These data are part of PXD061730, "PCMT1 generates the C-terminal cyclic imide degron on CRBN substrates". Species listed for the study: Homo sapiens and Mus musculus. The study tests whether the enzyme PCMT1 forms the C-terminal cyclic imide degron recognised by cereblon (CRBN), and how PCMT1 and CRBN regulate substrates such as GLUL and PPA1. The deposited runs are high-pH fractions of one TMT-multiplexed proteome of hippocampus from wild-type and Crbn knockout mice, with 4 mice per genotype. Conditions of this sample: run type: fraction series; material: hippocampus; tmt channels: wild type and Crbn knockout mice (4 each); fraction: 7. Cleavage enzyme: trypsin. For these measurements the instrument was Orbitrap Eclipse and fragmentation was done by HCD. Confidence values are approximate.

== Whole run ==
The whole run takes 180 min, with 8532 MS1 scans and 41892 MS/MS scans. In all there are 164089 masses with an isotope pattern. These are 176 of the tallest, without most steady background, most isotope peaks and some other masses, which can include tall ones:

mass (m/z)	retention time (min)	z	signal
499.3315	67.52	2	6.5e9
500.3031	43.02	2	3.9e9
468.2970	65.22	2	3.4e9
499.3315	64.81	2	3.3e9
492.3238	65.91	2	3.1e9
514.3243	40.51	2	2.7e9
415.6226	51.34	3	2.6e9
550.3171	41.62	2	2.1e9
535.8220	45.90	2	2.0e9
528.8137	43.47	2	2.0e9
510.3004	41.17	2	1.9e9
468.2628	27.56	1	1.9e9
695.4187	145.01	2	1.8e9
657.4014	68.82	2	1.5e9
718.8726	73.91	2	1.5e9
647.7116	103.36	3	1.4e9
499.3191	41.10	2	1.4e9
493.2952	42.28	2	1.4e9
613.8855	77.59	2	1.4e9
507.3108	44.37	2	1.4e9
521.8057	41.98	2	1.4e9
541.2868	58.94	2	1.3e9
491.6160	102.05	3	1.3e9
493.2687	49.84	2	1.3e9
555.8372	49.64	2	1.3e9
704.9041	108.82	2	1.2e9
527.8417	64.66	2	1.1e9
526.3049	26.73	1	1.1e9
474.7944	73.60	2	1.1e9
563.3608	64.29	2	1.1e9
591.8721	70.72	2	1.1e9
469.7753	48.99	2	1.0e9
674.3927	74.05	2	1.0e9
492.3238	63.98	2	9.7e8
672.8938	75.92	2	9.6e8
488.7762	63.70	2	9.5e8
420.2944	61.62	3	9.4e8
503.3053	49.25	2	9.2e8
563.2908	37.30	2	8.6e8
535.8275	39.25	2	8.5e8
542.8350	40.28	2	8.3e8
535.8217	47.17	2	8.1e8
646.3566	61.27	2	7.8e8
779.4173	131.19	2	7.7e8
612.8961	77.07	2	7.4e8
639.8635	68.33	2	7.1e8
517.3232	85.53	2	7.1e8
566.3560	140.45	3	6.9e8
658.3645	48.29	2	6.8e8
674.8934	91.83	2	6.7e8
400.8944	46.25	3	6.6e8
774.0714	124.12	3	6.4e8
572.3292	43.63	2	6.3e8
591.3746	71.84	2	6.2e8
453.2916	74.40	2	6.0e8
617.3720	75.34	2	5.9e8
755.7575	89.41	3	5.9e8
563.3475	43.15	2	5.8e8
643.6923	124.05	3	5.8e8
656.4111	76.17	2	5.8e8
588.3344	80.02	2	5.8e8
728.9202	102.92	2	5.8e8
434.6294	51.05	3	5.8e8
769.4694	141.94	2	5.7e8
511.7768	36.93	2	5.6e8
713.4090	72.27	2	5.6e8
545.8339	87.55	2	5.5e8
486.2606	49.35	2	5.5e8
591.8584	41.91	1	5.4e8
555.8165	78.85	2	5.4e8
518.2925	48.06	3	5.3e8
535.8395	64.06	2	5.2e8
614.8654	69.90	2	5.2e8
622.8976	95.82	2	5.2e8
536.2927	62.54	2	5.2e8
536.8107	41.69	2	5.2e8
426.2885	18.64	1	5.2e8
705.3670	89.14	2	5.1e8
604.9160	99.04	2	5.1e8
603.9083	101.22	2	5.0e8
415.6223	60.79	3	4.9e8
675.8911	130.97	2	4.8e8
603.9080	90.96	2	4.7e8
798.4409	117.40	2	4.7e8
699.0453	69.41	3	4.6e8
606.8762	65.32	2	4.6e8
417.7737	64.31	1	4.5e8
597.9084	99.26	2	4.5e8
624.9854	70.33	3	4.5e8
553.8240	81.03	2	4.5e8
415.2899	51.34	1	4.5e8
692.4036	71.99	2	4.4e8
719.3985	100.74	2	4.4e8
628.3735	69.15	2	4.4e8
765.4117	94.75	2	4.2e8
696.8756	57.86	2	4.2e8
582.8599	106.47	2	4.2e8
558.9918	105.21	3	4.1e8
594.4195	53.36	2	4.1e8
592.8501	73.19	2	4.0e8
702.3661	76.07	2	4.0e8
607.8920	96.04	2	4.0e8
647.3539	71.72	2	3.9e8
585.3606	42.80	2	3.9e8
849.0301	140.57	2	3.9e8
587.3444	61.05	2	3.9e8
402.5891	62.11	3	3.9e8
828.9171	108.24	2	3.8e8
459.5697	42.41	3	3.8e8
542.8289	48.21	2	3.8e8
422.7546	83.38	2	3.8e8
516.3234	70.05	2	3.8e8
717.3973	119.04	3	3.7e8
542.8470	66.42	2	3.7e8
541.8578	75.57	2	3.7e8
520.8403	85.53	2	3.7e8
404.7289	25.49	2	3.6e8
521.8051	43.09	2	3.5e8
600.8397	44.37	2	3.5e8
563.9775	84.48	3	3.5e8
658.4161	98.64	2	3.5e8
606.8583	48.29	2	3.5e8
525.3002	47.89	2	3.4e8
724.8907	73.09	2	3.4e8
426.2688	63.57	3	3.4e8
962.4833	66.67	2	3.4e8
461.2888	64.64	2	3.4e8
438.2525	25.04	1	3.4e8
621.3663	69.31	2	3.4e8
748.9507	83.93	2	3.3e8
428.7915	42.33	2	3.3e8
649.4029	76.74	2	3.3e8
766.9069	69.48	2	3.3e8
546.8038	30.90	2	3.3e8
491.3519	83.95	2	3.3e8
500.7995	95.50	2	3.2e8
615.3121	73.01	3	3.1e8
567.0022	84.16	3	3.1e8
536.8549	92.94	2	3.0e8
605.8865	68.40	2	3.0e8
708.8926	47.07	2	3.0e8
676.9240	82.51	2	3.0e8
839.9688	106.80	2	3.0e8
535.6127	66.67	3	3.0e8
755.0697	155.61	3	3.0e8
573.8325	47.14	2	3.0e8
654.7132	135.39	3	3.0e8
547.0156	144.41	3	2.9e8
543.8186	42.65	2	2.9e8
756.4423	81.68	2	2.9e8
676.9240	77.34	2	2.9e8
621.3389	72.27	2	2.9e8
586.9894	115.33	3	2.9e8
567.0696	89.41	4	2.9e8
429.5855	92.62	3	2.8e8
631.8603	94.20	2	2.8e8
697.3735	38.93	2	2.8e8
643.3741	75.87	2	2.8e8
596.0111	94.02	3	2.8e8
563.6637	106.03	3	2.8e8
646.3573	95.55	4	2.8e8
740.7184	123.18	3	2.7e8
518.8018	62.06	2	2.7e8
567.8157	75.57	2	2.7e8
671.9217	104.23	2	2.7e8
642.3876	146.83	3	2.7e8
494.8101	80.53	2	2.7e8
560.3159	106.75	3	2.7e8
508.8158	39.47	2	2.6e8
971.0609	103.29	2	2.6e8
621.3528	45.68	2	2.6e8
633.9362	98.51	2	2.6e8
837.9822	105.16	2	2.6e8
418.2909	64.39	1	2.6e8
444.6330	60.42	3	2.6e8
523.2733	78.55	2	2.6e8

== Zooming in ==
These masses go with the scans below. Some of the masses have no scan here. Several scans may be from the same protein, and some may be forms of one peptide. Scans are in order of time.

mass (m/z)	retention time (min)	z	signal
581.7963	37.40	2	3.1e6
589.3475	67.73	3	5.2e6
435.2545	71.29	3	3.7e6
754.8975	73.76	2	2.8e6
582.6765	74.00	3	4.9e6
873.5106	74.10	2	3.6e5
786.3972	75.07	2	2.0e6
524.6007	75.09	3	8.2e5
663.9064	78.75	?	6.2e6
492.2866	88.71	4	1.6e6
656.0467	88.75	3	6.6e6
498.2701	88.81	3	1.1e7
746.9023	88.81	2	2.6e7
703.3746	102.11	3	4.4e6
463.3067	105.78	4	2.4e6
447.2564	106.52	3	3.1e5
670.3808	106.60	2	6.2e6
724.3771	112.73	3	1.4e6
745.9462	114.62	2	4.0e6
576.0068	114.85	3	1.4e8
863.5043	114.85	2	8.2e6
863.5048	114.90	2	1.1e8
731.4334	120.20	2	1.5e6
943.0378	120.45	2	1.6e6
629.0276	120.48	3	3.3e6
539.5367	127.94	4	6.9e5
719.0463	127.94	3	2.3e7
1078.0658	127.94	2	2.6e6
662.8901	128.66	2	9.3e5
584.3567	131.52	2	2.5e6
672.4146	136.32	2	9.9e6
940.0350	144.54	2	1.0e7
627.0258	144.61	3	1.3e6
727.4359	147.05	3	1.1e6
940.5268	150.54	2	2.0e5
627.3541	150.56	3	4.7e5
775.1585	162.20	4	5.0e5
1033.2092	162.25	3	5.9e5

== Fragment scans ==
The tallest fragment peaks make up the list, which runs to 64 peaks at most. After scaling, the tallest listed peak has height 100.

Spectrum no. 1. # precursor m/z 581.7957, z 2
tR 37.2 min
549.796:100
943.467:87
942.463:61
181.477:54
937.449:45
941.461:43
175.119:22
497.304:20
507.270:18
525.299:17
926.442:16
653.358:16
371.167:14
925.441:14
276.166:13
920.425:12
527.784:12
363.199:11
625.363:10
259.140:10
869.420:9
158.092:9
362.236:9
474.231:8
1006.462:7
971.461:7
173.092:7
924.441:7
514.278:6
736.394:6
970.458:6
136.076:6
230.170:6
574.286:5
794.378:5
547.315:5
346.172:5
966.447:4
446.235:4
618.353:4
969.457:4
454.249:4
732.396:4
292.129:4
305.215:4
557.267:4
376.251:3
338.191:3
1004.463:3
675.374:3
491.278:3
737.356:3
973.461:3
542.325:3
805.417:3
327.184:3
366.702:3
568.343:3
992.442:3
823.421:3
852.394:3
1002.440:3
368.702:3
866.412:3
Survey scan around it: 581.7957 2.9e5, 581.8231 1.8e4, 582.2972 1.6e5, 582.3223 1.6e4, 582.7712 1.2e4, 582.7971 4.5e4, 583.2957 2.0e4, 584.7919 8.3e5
Best candidate: (tmtpro)-GYQM(ox)STR
Certainty: firm
Source protein: Glutamate receptor ionotropic, NMDA 1 (Grin1, P35438)
Fragment annotation: 549.796 prec-CH4SO++; 175.119 y1; 497.304 a2; 525.299 b2; 653.358 b3; 276.166 y2; 363.199 y3; 625.363 a3; 259.140 y2-NH3; 869.420 b5-H2O; 158.092 y1-NH3; 362.236 b1; 971.461 b6-H2O iso1; 736.394 b4-CH4SO; 970.458 b6-H2O; 136.076 imm. Y; 346.172 y3-NH3; 446.235 y4-CH4SO; 305.215 cleaved tag; 737.356 y6-CH4SO; 823.421 b5-CH4SO

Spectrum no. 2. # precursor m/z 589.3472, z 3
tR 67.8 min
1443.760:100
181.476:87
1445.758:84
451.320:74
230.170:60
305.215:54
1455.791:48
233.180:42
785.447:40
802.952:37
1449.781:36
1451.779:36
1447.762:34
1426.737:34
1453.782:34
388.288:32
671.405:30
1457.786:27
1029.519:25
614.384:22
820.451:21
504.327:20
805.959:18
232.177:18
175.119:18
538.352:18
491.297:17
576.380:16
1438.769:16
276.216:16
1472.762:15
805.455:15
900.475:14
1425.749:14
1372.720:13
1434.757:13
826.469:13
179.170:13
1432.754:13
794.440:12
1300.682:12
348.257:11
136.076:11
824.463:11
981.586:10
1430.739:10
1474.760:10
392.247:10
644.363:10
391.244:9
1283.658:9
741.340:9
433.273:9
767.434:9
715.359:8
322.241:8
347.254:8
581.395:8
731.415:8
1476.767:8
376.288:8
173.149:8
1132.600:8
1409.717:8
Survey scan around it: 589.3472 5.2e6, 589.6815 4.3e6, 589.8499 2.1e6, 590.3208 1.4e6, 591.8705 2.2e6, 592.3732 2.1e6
Best candidate: (tmtpro)-K(tmtpro)EDNGYK(tmtpro)
Certainty: firm
Source protein: Glucose 1,6-bisphosphate synthase (Pgm2l1, Q8CAA7)
Fragment annotation: 451.320 y1; 305.215 cleaved tag; 785.447 y4; 671.405 y3; 1029.519 y6; 614.384 y2; 491.297 b3++; 900.475 y5; 136.076 imm. Y; 981.586 b3; 767.434 y4-H2O

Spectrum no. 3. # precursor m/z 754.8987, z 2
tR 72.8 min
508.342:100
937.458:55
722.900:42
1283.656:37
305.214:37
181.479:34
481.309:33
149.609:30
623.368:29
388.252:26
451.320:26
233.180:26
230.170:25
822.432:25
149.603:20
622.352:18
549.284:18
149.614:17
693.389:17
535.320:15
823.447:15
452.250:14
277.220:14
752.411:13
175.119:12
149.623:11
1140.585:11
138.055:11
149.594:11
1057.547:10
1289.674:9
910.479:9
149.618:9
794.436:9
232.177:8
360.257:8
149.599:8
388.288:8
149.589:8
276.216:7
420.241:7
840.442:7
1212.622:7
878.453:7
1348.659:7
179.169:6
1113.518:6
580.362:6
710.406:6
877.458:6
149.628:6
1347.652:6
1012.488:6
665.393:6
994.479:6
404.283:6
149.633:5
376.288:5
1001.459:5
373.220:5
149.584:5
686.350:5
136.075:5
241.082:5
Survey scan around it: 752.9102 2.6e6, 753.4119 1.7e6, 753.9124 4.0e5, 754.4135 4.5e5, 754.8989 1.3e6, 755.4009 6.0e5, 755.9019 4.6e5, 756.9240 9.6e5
Best candidate: (tmtpro)-M(ox)FSAEN(deam)GK(tmtpro)
Certainty: firm
Source protein: Transaldolase (Taldo1, Q93092)
Fragment annotation: 508.342 y2; 937.458 b6-CH4SO; 722.900 prec-CH4SO++; 305.214 cleaved tag; 623.368 y3; 451.320 y1; 822.432 b5-CH4SO; 622.352 b3-CH4SO; 693.389 b4-CH4SO; 535.320 b2-CH4SO; 823.447 y5; 452.250 b1; 752.411 y4; 1057.547 y7; 910.479 y6; 994.479 b7-CH4SO; 1001.459 b6; 686.350 b3

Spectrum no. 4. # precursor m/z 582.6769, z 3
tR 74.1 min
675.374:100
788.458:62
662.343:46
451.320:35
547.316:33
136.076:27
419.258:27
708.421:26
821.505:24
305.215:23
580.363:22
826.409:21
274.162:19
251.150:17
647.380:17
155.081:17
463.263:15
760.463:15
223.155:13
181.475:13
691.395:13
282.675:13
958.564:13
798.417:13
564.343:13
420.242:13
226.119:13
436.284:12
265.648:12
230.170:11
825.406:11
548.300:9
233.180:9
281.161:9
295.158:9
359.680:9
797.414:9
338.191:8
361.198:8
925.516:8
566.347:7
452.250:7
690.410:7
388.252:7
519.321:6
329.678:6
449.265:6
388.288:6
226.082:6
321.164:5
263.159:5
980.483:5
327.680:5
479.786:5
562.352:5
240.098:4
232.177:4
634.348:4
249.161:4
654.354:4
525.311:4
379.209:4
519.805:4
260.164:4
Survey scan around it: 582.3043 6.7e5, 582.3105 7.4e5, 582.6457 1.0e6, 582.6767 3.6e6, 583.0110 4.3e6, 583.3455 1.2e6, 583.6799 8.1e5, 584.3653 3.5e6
Best candidate: (tmtpro)-NQQIHLQEK(tmtpro)
Certainty: firm
Source protein: Microtubule-associated tumor suppressor candidate 2 homolog (Mtus2, Q3UHD3)
Fragment annotation: 675.374 b3; 788.458 b4; 451.320 y1; 547.316 b2; 419.258 b1; 708.421 y3; 821.505 y4; 305.215 cleaved tag; 580.363 y2; 251.150 internal IH; 647.380 a3; 463.263 b5++; 760.463 a4; 223.155 internal IH-CO; 691.395 y3-NH3; 958.564 y5; 925.516 b5; 690.410 y3-H2O; 519.321 a2; 479.786 y5++; 562.352 y2-H2O; 379.209 internal QIH; 519.805 b6++

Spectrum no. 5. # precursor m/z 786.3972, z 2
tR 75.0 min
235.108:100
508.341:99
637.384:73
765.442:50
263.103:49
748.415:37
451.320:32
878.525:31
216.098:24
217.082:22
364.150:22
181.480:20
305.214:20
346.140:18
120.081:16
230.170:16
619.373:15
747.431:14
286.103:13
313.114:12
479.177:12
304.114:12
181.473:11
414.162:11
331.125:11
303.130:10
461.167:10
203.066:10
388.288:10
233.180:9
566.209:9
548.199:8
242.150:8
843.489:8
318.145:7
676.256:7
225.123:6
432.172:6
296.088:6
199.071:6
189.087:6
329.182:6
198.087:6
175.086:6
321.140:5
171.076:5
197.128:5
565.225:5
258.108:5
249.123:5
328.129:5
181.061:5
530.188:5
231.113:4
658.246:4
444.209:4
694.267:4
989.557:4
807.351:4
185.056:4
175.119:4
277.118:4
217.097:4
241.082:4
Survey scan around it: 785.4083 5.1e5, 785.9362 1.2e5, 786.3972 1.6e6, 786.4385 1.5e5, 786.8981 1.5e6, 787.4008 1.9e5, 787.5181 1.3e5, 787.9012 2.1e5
Best candidate: DFTDSQLQEGK(tmtpro)
Certainty: firm
Source protein: Transgelin (Tagln, P37804)
Fragment annotation: 235.108 a2; 508.341 y2; 637.384 y3; 765.442 y4; 263.103 b2; 748.415 y4-NH3; 451.320 y1; 878.525 y5; 216.098 internal SQ; 217.082 internal TD; 364.150 b3; 305.214 cleaved tag; 346.140 b3-H2O; 120.081 imm. F; 619.373 y3-H2O; 747.431 y4-H2O; 286.103 internal TDS-H2O; 313.114 internal DSQ-H2O; 479.177 b4; 304.114 internal TDS; 331.125 internal DSQ; 461.167 b4-H2O; 203.066 internal DS; 566.209 b5; 548.199 b5-H2O; 242.150 internal QL; 676.256 b6-H2O; 432.172 internal TDSQ; 199.071 internal TD-H2O; 189.087 internal TD-CO; 329.182 internal SQL; 198.087 internal SQ-H2O; 258.108 internal QE; 249.123 internal FT; 231.113 internal FT-H2O; 444.209 internal DSQL; 694.267 b6; 989.557 y6-NH3; 807.351 b7; 185.056 internal DS-H2O

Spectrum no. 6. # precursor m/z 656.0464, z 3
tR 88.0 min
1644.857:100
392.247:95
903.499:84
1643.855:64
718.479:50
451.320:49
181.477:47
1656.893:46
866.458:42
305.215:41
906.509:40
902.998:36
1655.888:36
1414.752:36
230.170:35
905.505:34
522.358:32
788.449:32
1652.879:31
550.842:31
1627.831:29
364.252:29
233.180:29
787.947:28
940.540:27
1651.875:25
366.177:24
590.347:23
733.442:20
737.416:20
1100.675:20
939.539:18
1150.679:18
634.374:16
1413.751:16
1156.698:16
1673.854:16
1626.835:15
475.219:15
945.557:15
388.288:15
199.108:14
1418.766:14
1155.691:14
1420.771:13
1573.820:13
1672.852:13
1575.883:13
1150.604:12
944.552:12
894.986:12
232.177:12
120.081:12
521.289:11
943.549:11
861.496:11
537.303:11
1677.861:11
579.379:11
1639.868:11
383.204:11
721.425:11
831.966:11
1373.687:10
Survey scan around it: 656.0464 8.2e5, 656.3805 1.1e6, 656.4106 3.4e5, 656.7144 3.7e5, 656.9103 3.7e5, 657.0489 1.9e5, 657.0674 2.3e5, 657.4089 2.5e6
Best candidate: (tmtpro)-SPTFEPERPVAK(tmtpro)
Certainty: firm
Source protein: Secernin-3 (Scrn3, Q3TMH2)
Fragment annotation: 392.247 b1; 718.479 y4; 451.320 y1; 866.458 b5; 305.215 cleaved tag; 522.358 y2; 788.449 y11++ iso1; 550.842 y7++; 364.252 a1; 787.947 y11++; 590.347 b3; 737.416 b4; 1100.675 y7; 475.219 internal PTFE; 120.081 imm. F; 383.204 internal PER

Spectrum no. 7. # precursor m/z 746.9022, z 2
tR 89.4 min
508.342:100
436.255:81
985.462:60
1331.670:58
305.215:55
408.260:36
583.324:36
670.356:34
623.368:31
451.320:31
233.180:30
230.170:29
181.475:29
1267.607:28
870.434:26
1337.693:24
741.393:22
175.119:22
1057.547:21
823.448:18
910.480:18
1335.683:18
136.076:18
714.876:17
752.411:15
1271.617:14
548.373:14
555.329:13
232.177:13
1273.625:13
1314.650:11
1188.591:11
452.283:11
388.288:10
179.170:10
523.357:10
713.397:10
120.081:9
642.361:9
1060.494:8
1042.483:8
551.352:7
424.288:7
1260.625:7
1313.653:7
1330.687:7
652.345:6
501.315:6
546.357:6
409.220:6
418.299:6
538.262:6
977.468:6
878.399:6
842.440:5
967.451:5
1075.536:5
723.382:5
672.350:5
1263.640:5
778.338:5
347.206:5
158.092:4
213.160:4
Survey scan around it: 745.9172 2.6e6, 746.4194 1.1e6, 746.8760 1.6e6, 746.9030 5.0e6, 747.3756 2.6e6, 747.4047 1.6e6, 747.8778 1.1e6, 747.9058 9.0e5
Against scan 3, the neutral mass is about 15.99 Da lighter. The peaks in common include that scan's y1, y2, y3, y4, y5, y6 and y7. Shifted by that mass: scan 3's b1 to 436.255, b3 to 670.356, b6 to 985.462.
Best candidate: (tmtpro)-MFSAEN(deam)GK(tmtpro)
Certainty: firm
Source protein: Transaldolase (Taldo1, Q93092)
Fragment annotation: 508.342 y2; 436.255 b1; 985.462 b6; 305.215 cleaved tag; 408.260 a1; 583.324 b2; 670.356 b3; 623.368 y3; 451.320 y1; 870.434 b5; 741.393 b4; 1057.547 y7; 823.448 y5; 910.480 y6; 752.411 y4; 555.329 a2; 713.397 a4; 120.081 imm. F; 642.361 a3; 1042.483 b7; 652.345 b3-H2O; 842.440 a5; 967.451 b6-H2O; 723.382 b4-H2O

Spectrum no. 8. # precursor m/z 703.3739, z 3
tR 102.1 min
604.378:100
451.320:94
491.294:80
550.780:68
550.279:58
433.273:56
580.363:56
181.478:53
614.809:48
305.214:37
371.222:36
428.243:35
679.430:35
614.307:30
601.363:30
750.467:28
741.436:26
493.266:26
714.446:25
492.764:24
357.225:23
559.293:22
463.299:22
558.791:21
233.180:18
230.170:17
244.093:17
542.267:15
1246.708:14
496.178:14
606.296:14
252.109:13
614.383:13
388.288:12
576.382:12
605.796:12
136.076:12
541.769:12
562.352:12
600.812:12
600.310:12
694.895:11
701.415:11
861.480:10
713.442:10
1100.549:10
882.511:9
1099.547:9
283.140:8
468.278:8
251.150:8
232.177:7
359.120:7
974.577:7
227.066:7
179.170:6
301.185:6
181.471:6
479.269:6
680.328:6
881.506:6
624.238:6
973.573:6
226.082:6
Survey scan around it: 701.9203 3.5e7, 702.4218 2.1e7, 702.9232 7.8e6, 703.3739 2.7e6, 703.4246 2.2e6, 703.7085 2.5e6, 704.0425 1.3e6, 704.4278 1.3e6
Best candidate: (tmtpro)-WLHNEDQMAVEK(tmtpro)
Certainty: firm
Source protein: Transaldolase (Taldo1, Q93092)
Fragment annotation: 604.378 b2; 451.320 y1; 491.294 b1; 550.780 b6++ iso1; 550.279 b6++; 580.363 y2; 305.214 cleaved tag; 371.222 b3++; 428.243 b4++; 679.430 y3; 614.307 b7++; 750.467 y4; 741.436 b3; 493.266 b5++ iso1; 492.764 b5++; 463.299 a1; 244.093 internal NE; 542.267 b6-NH3++ iso1; 496.178 internal HNED; 606.296 b7-NH3++ iso1; 252.109 internal HN; 576.382 a2; 605.796 b7-NH3++; 541.769 b6-NH3++; 562.352 y2-H2O; 713.442 a3; 1100.549 b6 iso1; 1099.547 b6; 251.150 internal LH; 359.120 internal NED; 881.506 y5; 226.082 internal NE-H2O

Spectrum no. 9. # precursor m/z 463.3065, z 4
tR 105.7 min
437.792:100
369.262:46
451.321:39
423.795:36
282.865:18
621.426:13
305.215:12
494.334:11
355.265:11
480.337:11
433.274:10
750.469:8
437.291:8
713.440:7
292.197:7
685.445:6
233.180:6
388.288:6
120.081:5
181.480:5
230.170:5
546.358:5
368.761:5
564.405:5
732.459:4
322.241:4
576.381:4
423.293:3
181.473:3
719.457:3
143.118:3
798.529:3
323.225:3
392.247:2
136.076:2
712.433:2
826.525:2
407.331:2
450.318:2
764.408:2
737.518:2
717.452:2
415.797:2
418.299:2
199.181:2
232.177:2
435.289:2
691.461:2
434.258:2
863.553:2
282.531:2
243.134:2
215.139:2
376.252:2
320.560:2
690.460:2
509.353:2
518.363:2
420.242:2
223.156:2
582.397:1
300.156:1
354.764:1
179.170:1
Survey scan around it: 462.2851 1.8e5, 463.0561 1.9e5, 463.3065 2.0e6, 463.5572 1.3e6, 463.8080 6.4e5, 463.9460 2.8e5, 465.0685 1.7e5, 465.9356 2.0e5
Best candidate: (tmtpro)-K(tmtpro)HIIEGLK(tmtpro)
Certainty: firm
Source protein: Voltage-gated potassium channel subunit beta-2 (Kcnab2, P62482) (or a close relative)
Fragment annotation: 437.792 b2++; 369.262 b1++; 451.321 y1; 621.426 y3; 305.215 cleaved tag; 494.334 b3++; 750.469 y4; 292.197 b2+++; 564.405 y2; 732.459 y4-H2O; 737.518 b1; 863.553 y5; 243.134 internal IE; 215.139 internal IE-CO; 300.156 internal IEG

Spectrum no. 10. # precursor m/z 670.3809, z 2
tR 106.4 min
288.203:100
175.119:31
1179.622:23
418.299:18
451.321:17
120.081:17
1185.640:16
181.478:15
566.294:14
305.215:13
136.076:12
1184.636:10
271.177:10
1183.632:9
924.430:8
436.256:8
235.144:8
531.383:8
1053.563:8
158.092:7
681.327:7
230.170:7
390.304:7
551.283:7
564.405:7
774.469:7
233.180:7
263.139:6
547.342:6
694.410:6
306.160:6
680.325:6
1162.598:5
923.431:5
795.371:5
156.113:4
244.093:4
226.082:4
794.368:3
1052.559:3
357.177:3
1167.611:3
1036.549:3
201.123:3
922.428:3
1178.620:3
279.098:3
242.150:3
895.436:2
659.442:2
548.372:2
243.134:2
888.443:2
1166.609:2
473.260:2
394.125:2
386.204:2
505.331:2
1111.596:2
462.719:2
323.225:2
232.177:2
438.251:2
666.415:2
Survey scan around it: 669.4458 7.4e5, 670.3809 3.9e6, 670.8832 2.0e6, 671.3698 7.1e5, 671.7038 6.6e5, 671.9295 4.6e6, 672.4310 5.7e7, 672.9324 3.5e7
Best candidate: (tmtpro)-LLQDYDLR
Certainty: firm
Source protein: Calmodulin-regulated spectrin-associated protein 2 (Camsap2, Q8C1B1)
Fragment annotation: 288.203 y2; 175.119 y1; 418.299 b1; 566.294 y4; 305.215 cleaved tag; 136.076 imm. Y; 271.177 y2-NH3; 531.383 b2; 158.092 y1-NH3; 681.327 y5; 390.304 a1; 774.469 b4; 244.093 internal QD; 1052.559 b6; 357.177 internal LQD; 279.098 internal DY; 242.150 internal LQ; 659.442 b3; 394.125 internal DYD; 386.204 y3-NH3

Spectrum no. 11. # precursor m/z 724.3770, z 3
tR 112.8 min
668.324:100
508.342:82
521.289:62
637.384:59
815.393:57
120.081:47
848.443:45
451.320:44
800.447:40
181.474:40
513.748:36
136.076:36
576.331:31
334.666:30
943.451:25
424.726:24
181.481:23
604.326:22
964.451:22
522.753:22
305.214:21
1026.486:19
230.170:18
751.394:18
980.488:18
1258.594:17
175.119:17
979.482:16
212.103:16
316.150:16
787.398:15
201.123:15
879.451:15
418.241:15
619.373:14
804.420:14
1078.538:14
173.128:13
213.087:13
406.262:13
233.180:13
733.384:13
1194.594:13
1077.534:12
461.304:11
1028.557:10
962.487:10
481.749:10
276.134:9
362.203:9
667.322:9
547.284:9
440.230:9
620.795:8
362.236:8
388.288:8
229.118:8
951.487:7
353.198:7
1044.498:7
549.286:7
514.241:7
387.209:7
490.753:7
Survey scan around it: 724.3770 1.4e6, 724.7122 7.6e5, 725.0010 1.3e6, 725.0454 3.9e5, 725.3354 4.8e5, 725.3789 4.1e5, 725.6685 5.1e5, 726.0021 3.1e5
Best candidate: (tmtpro)-TDM(ox)FQTVDLYEGK(tmtpro)
Certainty: firm
Source protein: Transgelin (Tagln, P37804)
Fragment annotation: 668.324 b3; 508.342 y2; 521.289 b2; 637.384 y3; 815.393 b4; 120.081 imm. F; 451.320 y1; 800.447 y4; 136.076 imm. Y; 943.451 b5; 604.326 b3-CH4SO; 305.214 cleaved tag; 1026.486 b6-H2O; 751.394 b4-CH4SO; 1258.594 b8; 316.150 internal TVD; 787.398 a4; 201.123 internal TV; 879.451 b5-CH4SO; 619.373 y3-H2O; 173.128 internal TV-CO; 406.262 b1; 1194.594 b8-CH4SO; 1028.557 y6; 276.134 internal FQ; 229.118 internal DL; 1044.498 b6

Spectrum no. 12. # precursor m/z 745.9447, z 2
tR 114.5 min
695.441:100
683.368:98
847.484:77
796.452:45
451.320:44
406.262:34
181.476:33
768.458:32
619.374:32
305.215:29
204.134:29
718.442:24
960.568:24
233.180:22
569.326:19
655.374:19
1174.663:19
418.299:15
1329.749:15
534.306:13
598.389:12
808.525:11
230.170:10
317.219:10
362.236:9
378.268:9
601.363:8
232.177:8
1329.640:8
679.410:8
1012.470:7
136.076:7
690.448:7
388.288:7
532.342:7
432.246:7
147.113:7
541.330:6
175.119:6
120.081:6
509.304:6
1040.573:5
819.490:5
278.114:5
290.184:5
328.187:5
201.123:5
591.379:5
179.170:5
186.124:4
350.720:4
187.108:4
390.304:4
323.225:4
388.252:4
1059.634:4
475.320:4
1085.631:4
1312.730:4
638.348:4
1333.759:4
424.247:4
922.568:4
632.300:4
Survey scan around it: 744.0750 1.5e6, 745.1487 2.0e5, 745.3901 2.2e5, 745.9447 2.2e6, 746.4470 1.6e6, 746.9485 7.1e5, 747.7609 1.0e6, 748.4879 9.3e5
Best candidate: (tmtpro)-TYNLPFK(tmtpro)
Certainty: firm
Source protein: Noelin-3 (Olfm3, P63056)
Fragment annotation: 695.441 y3; 683.368 b3; 796.452 b4; 451.320 y1; 406.262 b1; 768.458 a4; 305.215 cleaved tag; 569.326 b2; 655.374 a3; 598.389 y2; 808.525 y4; 378.268 a1; 136.076 imm. Y; 541.330 a2; 120.081 imm. F; 1040.573 b6; 278.114 internal YN; 1085.631 y6; 922.568 y5

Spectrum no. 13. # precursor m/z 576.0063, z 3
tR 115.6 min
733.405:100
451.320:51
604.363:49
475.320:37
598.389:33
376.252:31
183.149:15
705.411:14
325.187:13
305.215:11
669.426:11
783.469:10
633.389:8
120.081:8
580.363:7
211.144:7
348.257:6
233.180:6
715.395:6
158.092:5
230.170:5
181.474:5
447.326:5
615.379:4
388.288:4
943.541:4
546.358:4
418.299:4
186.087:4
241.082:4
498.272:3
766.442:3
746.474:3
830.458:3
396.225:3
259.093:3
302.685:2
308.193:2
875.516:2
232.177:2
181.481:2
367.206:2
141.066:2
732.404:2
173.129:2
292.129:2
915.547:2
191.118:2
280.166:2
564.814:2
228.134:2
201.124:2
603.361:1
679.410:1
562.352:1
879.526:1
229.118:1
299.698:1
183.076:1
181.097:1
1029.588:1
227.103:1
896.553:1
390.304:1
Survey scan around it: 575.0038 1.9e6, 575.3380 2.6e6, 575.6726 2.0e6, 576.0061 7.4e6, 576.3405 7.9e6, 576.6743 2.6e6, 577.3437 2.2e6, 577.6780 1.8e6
Best candidate: (tmtpro)-AVEEPLNAFK(tmtpro)
Certainty: firm
Source protein: Leukocyte surface antigen CD47 (Cd47, A0A2R8W6P0)
Fragment annotation: 733.405 b4; 451.320 y1; 604.363 b3; 475.320 b2; 598.389 y2; 376.252 b1; 183.149 internal PL-CO; 705.411 a4; 325.187 internal PLN; 305.215 cleaved tag; 669.426 y3; 783.469 y4; 120.081 imm. F; 211.144 internal PL; 348.257 a1; 715.395 b4-H2O; 158.092 internal NA-CO; 447.326 a2; 943.541 b6; 186.087 internal NA; 241.082 internal EE-H2O; 766.442 y4-NH3; 830.458 b5; 396.225 internal PLNA; 259.093 internal EE; 915.547 a6; 228.134 internal LN; 201.124 internal VE-CO; 879.526 y5-NH3; 229.118 internal VE; 299.698 y2++; 227.103 internal EP; 896.553 y5

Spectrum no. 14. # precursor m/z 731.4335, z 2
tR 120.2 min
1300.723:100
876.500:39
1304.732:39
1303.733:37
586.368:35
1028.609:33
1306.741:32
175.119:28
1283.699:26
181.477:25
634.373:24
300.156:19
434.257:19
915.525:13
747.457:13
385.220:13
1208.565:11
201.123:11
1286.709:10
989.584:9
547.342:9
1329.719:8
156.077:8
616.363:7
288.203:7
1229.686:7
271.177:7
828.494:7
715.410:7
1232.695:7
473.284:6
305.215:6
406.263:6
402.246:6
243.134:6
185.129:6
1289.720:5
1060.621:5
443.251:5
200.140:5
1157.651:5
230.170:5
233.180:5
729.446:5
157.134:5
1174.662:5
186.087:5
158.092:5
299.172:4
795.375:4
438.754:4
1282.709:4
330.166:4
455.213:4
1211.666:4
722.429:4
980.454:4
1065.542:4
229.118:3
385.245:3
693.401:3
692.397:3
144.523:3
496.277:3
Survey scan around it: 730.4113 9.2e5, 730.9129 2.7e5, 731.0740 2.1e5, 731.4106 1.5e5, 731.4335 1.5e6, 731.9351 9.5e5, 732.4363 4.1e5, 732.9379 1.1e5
Best candidate: (tmtpro)-ELSIELANIR
Certainty: firm
Source protein: Microtubule-associated tumor suppressor candidate 2 homolog (Mtus2, Q3UHD3)
Fragment annotation: 876.500 b5; 586.368 y5; 1028.609 y9; 175.119 y1; 634.373 b3; 434.257 b1; 915.525 y8; 747.457 b4; 385.220 y3-NH3; 201.123 internal LS; 989.584 b6; 547.342 b2; 616.363 b3-H2O; 288.203 y2; 271.177 y2-NH3; 828.494 y7; 715.410 y6; 473.284 y4; 305.215 cleaved tag; 406.263 a1; 402.246 y3; 243.134 internal IE; 185.129 internal LA; 1060.621 b7; 443.251 internal LSIE; 729.446 b4-H2O; 157.134 internal LA-CO; 1174.662 b8; 186.087 internal AN; 158.092 y1-NH3; 299.172 internal LAN; 330.166 internal SIE; 722.429 prec-H2O++

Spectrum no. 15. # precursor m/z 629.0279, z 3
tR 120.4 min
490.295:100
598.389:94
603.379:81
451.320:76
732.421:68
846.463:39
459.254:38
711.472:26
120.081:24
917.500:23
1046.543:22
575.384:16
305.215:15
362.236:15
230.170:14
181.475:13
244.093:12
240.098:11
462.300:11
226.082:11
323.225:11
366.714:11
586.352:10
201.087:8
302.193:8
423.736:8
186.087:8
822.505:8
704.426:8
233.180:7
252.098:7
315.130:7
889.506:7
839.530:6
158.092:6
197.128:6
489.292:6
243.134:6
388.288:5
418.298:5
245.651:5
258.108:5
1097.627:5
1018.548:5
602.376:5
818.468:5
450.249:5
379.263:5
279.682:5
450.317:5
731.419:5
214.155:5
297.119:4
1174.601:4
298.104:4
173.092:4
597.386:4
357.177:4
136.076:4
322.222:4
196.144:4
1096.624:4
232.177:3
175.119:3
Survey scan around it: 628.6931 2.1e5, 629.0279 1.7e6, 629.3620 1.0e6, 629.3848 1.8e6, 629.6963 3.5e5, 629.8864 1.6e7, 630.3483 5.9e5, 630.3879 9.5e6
Best candidate: (tmtpro)-GQLENAEQLFK(tmtpro)
Certainty: firm
Source protein: Tetratricopeptide repeat protein 19, mitochondrial (Ttc19, Q8CC21)
Fragment annotation: 490.295 b2; 598.389 y2; 603.379 b3; 451.320 y1; 732.421 b4; 846.463 b5; 711.472 y3; 120.081 imm. F; 917.500 b6; 1046.543 b7; 575.384 a3; 305.215 cleaved tag; 362.236 b1; 244.093 internal EN; 240.098 internal EQ-H2O; 462.300 a2; 226.082 internal EN-H2O; 586.352 b3-NH3; 201.087 internal AE; 186.087 internal NA; 822.505 y4-NH3; 704.426 a4; 315.130 internal ENA; 889.506 a6; 839.530 y4; 158.092 internal NA-CO; 243.134 internal LE; 258.108 internal EQ; 1018.548 a7; 818.468 a5; 297.119 internal ENA-H2O; 1174.601 b8; 173.092 internal AE-CO; 357.177 internal LEN

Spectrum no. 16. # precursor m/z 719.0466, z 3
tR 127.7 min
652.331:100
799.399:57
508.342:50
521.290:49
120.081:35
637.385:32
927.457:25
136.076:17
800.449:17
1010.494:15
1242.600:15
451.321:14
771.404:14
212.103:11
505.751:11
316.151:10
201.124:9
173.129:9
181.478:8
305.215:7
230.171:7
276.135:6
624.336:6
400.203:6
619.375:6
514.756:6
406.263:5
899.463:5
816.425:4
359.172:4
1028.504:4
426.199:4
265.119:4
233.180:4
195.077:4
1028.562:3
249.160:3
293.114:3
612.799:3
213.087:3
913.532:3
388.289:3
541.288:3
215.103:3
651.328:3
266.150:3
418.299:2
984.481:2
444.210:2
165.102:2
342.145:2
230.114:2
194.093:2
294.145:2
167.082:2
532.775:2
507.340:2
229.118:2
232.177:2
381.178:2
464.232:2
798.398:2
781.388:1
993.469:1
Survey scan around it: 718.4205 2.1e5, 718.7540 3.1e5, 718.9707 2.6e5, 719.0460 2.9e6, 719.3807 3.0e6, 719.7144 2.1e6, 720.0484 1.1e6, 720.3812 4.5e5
Compared with scan 11, the neutral mass is about 15.99 Da lighter. Recurring here: scan 11's b1, b2, y1, y2, y3, y4 and y6. Shifted by that mass: scan 11's b3 to 652.331, b4 to 799.399, b5 to 927.457, b6 to 1028.504, b8 to 1242.600.
Best candidate: (tmtpro)-TDMFQTVDLYEGK(tmtpro)
Certainty: firm
Source protein: Transgelin (Tagln, P37804)
Fragment annotation: 652.331 b3; 799.399 b4; 508.342 y2; 521.290 b2; 120.081 imm. F; 637.385 y3; 927.457 b5; 136.076 imm. Y; 800.449 y4; 1010.494 b6-H2O; 1242.600 b8; 451.321 y1; 771.404 a4; 212.103 internal QT-H2O; 316.151 internal TVD; 201.124 internal TV; 173.129 internal TV-CO; 305.215 cleaved tag; 276.135 internal FQ; 624.336 a3; 619.375 y3-H2O; 406.263 b1; 899.463 a5; 1028.504 b6; 265.119 internal YE-CO; 1028.562 y6; 293.114 internal YE; 913.532 y5; 215.103 internal VD; 444.210 internal QTVD; 230.114 internal QT; 229.118 internal DL; 781.388 b4-H2O

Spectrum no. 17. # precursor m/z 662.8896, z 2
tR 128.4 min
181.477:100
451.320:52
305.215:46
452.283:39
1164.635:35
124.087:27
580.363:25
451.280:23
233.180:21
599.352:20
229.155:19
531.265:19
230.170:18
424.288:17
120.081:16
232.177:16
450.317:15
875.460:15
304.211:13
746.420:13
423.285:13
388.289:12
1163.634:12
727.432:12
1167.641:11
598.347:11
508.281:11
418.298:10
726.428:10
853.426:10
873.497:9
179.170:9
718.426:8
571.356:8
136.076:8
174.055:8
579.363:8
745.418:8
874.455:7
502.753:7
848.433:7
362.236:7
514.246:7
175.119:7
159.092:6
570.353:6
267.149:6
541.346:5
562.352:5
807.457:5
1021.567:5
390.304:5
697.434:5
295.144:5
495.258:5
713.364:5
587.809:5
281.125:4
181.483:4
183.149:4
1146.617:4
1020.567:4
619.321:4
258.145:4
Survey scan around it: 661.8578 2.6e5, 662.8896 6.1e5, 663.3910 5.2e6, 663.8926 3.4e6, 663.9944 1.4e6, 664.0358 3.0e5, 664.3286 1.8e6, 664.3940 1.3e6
Best candidate: unidentified

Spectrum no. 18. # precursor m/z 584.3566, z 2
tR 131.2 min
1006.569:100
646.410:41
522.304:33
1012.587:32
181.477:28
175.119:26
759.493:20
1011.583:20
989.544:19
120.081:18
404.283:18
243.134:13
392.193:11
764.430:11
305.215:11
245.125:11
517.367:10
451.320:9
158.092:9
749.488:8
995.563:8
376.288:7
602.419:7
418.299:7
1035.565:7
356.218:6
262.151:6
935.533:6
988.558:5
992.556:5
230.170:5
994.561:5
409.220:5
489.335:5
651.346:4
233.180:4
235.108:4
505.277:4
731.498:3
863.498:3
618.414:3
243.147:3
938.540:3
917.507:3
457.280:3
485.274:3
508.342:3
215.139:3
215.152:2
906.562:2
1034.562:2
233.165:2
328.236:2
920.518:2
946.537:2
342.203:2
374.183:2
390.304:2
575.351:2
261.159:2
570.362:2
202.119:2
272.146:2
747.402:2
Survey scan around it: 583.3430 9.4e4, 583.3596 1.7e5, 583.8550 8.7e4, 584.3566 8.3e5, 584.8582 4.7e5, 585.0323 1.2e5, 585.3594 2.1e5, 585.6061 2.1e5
Best candidate: (tmtpro)-VLELFSR
Certainty: firm
Source protein: N-acetyltransferase domain-containing protein (Nat8f4, Q8CID2)
Fragment annotation: 646.410 b3; 522.304 y4; 175.119 y1; 759.493 b4; 120.081 imm. F; 404.283 b1; 392.193 y3-NH3; 764.430 y6; 305.215 cleaved tag; 245.125 y2-NH3; 517.367 b2; 158.092 y1-NH3; 376.288 a1; 356.218 internal LEL; 262.151 y2; 409.220 y3; 651.346 y5; 505.277 y4-NH3; 731.498 a4; 618.414 a3; 906.562 b5; 575.351 prec-H2O++; 747.402 y6-NH3

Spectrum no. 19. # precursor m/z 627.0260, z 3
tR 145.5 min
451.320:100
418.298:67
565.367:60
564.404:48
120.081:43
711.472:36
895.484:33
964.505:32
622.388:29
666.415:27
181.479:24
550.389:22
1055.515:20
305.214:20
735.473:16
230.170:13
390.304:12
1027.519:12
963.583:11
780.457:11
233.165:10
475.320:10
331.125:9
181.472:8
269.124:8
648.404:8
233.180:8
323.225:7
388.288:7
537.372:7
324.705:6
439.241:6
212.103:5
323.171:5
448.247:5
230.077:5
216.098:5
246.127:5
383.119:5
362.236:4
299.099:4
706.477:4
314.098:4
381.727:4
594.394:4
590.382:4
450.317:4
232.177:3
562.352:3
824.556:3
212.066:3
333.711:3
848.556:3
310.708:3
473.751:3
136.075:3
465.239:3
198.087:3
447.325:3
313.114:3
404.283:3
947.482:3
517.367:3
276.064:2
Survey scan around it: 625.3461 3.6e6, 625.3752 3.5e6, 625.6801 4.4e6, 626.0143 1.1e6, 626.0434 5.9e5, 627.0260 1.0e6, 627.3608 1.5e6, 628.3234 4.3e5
Best candidate: (tmtpro)-LFTNDC(cam)IFLK(tmtpro)
Certainty: firm
Source protein: LysM and putative peptidoglycan-binding domain-containing protein 2 (Lysmd2, Q9D7V2)
Fragment annotation: 451.320 y1; 418.298 b1; 565.367 b2; 564.404 y2; 120.081 imm. F; 711.472 y3; 895.484 b5; 666.415 b3; 1055.515 b6; 305.214 cleaved tag; 390.304 a1; 1027.519 a6; 780.457 b4; 331.125 internal TND; 648.404 b3-H2O; 537.372 a2; 230.077 internal ND; 216.098 internal TN; 824.556 y4; 198.087 internal TN-H2O; 313.114 internal TND-H2O; 276.064 internal DC(cam)

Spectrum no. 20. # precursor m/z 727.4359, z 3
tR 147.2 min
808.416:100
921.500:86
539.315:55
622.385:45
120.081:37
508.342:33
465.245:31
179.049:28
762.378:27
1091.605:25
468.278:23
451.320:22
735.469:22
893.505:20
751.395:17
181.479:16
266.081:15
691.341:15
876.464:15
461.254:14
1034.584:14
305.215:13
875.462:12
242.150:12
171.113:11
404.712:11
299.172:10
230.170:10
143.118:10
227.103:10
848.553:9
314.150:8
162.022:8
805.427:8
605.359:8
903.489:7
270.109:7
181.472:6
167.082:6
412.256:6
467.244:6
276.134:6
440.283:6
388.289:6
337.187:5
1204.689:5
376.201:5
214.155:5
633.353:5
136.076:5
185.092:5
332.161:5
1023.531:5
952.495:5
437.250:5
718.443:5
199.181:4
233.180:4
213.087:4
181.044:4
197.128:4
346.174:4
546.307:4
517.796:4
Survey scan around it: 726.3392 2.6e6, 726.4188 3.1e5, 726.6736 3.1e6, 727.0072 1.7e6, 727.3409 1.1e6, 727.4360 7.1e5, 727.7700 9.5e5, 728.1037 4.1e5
Best candidate: (tmtpro)-YAPDGILGLQLINGK(tmtpro)
Certainty: tentative
Also possible: (tmtpro)-YAPDGIIGLQLINGK(tmtpro) (tentative)
The I/L forms fit the peaks equally well.
Source protein: Glutamate receptor ionotropic, NMDA 1 (Grin1, P35438)
Fragment annotation under the best match: 808.416 b5; 921.500 b6; 539.315 b2; 622.385 y3; 508.342 y2; 1091.605 b8; 468.278 b1; 451.320 y1; 735.469 y4; 893.505 a6; 751.395 b4; 1034.584 b7; 305.215 cleaved tag; 242.150 internal LQ; 171.113 internal GI; 299.172 internal GLQ; 143.118 internal GI-CO; 848.553 y5; 605.359 y3-NH3; 903.489 b6-H2O; 270.109 internal PDG; 412.256 internal LGLQ; 440.283 a1; 1204.689 b9; 214.155 internal LQ-CO; 136.076 imm. Y; 185.092 internal PD-CO; 718.443 y4-NH3; 213.087 internal PD

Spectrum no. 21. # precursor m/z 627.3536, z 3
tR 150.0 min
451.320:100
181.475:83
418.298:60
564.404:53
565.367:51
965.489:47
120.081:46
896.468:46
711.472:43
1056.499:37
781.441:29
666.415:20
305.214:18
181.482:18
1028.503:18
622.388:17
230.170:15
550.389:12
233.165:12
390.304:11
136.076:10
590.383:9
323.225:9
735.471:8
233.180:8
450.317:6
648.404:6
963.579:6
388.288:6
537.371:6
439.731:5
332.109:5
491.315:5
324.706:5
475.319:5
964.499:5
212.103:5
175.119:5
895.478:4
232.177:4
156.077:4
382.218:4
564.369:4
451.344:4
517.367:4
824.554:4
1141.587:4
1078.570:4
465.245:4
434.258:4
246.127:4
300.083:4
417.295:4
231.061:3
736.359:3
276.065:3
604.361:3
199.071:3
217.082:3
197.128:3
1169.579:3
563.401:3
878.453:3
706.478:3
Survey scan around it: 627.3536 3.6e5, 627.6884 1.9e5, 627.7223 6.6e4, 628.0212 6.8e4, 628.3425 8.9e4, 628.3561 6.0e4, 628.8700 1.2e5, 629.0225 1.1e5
Compared with scan 19, the neutral mass is about 0.98 Da heavier. Recurring here: that scan's b1, b2, b3, y1, y2, y3 and y4. Shifted by that mass: scan 19's b4 to 781.441, b5 to 896.468, b6 to 1056.499.
Best candidate: (tmtpro)-LFTN(deam)DC(cam)IFLK(tmtpro)
Certainty: firm
Source protein: LysM and putative peptidoglycan-binding domain-containing protein 2 (Lysmd2, Q9D7V2)
Fragment annotation: 451.320 y1; 418.298 b1; 564.404 y2; 565.367 b2; 120.081 imm. F; 896.468 b5; 711.472 y3; 1056.499 b6; 781.441 b4; 666.415 b3; 305.214 cleaved tag; 1028.503 a6; 390.304 a1; 648.404 b3-H2O; 537.371 a2; 332.109 internal TN(deam)D; 824.554 y4; 1141.587 a7; 231.061 internal N(deam)D; 276.065 internal DC(cam); 199.071 internal TN(deam)-H2O; 217.082 internal TN(deam); 1169.579 b7; 878.453 b5-H2O

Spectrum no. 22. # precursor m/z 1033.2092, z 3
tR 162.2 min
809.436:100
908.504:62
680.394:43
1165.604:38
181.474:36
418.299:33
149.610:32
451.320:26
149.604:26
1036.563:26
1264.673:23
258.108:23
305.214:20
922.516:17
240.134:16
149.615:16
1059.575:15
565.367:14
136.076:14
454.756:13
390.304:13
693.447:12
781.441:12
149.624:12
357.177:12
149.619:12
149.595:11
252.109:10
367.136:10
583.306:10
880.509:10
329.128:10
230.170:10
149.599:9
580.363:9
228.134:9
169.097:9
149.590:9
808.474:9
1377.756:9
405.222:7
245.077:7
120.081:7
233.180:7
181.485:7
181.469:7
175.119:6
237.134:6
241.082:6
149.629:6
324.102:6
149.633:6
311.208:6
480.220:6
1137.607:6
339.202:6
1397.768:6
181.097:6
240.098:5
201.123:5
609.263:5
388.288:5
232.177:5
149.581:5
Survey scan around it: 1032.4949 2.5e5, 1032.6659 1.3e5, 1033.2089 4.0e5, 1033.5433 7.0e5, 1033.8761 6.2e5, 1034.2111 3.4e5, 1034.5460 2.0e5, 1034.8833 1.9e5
Best candidate: (tmtpro)-LFDEVQEVIYC(cam)PAAVHNDLEK(tmtpro)
Certainty: firm
Source protein: Secernin-3 (Scrn3, Q3TMH2)
Fragment annotation: 809.436 b4; 908.504 b5; 680.394 b3; 1165.604 b7; 418.299 b1; 451.320 y1; 1036.563 b6; 1264.673 b8; 258.108 internal QE; 305.214 cleaved tag; 922.516 y5; 240.134 internal PAA; 1059.575 y6; 565.367 b2; 136.076 imm. Y; 390.304 a1; 693.447 y3; 781.441 a4; 357.177 internal EVQ; 252.109 internal HN; 367.136 internal HND; 880.509 a5; 329.128 internal C(cam)PA; 580.363 y2; 228.134 internal VQ; 169.097 internal PA; 808.474 y4; 1377.756 b9; 245.077 internal DE; 120.081 imm. F; 237.134 internal VH; 324.102 internal YC(cam); 480.220 internal HNDL; 1137.607 a7; 339.202 internal PAAV; 1397.768 y10; 240.098 internal QE-H2O

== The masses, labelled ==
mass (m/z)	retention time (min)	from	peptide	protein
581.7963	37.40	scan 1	(tmtpro)-GYQM(ox)STR	Grin1
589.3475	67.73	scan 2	(tmtpro)-K(tmtpro)EDNGYK(tmtpro)	Pgm2l1
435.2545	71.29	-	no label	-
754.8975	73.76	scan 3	(tmtpro)-M(ox)FSAEN(deam)GK(tmtpro)	Taldo1
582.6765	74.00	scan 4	(tmtpro)-NQQIHLQEK(tmtpro)	Mtus2
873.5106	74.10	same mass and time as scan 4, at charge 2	(tmtpro)-NQQIHLQEK(tmtpro)	Mtus2
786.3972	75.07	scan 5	DFTDSQLQEGK(tmtpro)	Tagln
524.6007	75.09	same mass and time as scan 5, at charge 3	DFTDSQLQEGK(tmtpro)	Tagln
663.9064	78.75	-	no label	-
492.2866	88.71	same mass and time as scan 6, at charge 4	(tmtpro)-SPTFEPERPVAK(tmtpro)	Scrn3
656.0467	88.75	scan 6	(tmtpro)-SPTFEPERPVAK(tmtpro)	Scrn3
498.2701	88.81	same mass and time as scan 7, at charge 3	(tmtpro)-MFSAEN(deam)GK(tmtpro)	Taldo1
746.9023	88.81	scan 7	(tmtpro)-MFSAEN(deam)GK(tmtpro)	Taldo1
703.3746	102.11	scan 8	(tmtpro)-WLHNEDQMAVEK(tmtpro)	Taldo1
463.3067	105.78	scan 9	(tmtpro)-K(tmtpro)HIIEGLK(tmtpro)	Kcnab2 (or a close relative)
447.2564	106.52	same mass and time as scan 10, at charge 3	(tmtpro)-LLQDYDLR	Camsap2
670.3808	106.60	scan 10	(tmtpro)-LLQDYDLR	Camsap2
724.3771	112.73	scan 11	(tmtpro)-TDM(ox)FQTVDLYEGK(tmtpro)	Tagln
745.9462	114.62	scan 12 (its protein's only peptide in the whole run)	(tmtpro)-TYNLPFK(tmtpro)	Olfm3 (rests on one peptide)
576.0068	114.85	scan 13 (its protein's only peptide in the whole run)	(tmtpro)-AVEEPLNAFK(tmtpro)	Cd47 (rests on one peptide)
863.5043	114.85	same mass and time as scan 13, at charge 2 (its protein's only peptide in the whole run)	(tmtpro)-AVEEPLNAFK(tmtpro)	Cd47 (rests on one peptide)
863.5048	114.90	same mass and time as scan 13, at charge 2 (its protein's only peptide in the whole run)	(tmtpro)-AVEEPLNAFK(tmtpro)	Cd47 (rests on one peptide)
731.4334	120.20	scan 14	(tmtpro)-ELSIELANIR	Mtus2
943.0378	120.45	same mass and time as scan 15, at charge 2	(tmtpro)-GQLENAEQLFK(tmtpro)	Ttc19
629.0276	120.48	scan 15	(tmtpro)-GQLENAEQLFK(tmtpro)	Ttc19
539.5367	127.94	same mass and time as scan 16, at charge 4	(tmtpro)-TDMFQTVDLYEGK(tmtpro)	Tagln
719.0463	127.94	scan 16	(tmtpro)-TDMFQTVDLYEGK(tmtpro)	Tagln
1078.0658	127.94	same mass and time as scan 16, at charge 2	(tmtpro)-TDMFQTVDLYEGK(tmtpro)	Tagln
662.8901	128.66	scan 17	no label	-
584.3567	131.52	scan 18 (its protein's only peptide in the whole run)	(tmtpro)-VLELFSR	Nat8f4 (rests on one peptide)
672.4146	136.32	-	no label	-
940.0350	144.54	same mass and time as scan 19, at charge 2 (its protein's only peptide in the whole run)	(tmtpro)-LFTNDC(cam)IFLK(tmtpro)	Lysmd2 (rests on one peptide)
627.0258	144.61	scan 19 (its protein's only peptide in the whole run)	(tmtpro)-LFTNDC(cam)IFLK(tmtpro)	Lysmd2 (rests on one peptide)
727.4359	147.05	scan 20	(tmtpro)-YAPDGILGLQLINGK(tmtpro) (I or L uncertain)	Grin1
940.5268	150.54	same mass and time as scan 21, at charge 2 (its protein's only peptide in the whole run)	(tmtpro)-LFTN(deam)DC(cam)IFLK(tmtpro)	Lysmd2 (rests on one peptide)
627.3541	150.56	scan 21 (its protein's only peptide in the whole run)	(tmtpro)-LFTN(deam)DC(cam)IFLK(tmtpro)	Lysmd2 (rests on one peptide)
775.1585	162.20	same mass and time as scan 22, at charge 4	(tmtpro)-LFDEVQEVIYC(cam)PAAVHNDLEK(tmtpro)	Scrn3
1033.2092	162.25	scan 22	(tmtpro)-LFDEVQEVIYC(cam)PAAVHNDLEK(tmtpro)	Scrn3

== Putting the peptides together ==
- Scans 1 and 20: 2 peptides of Glutamate receptor ionotropic, NMDA 1 (Grin1, P35438). These scans cover residues 261-275 and 391-397 of its 938 residues.
- Scans 3, 7 and 8: 2 peptides of Transaldolase (Taldo1, Q93092). These scans cover residues 296-307 and 330-337 of its 337 residues.
- Scans 4 and 14: 2 peptides of Microtubule-associated tumor suppressor candidate 2 homolog (Mtus2, Q3UHD3). These scans cover residues 1033-1042 and 1234-1242 of its 1353 residues.
- Scans 5, 11 and 16: 2 peptides of Transgelin (Tagln, P37804). These scans cover residues 109-121 and 162-172 of its 201 residues.
- Scans 6 and 22: 2 peptides of Secernin-3 (Scrn3, Q3TMH2). These scans cover residues 30-50 and 324-335 of its 418 residues.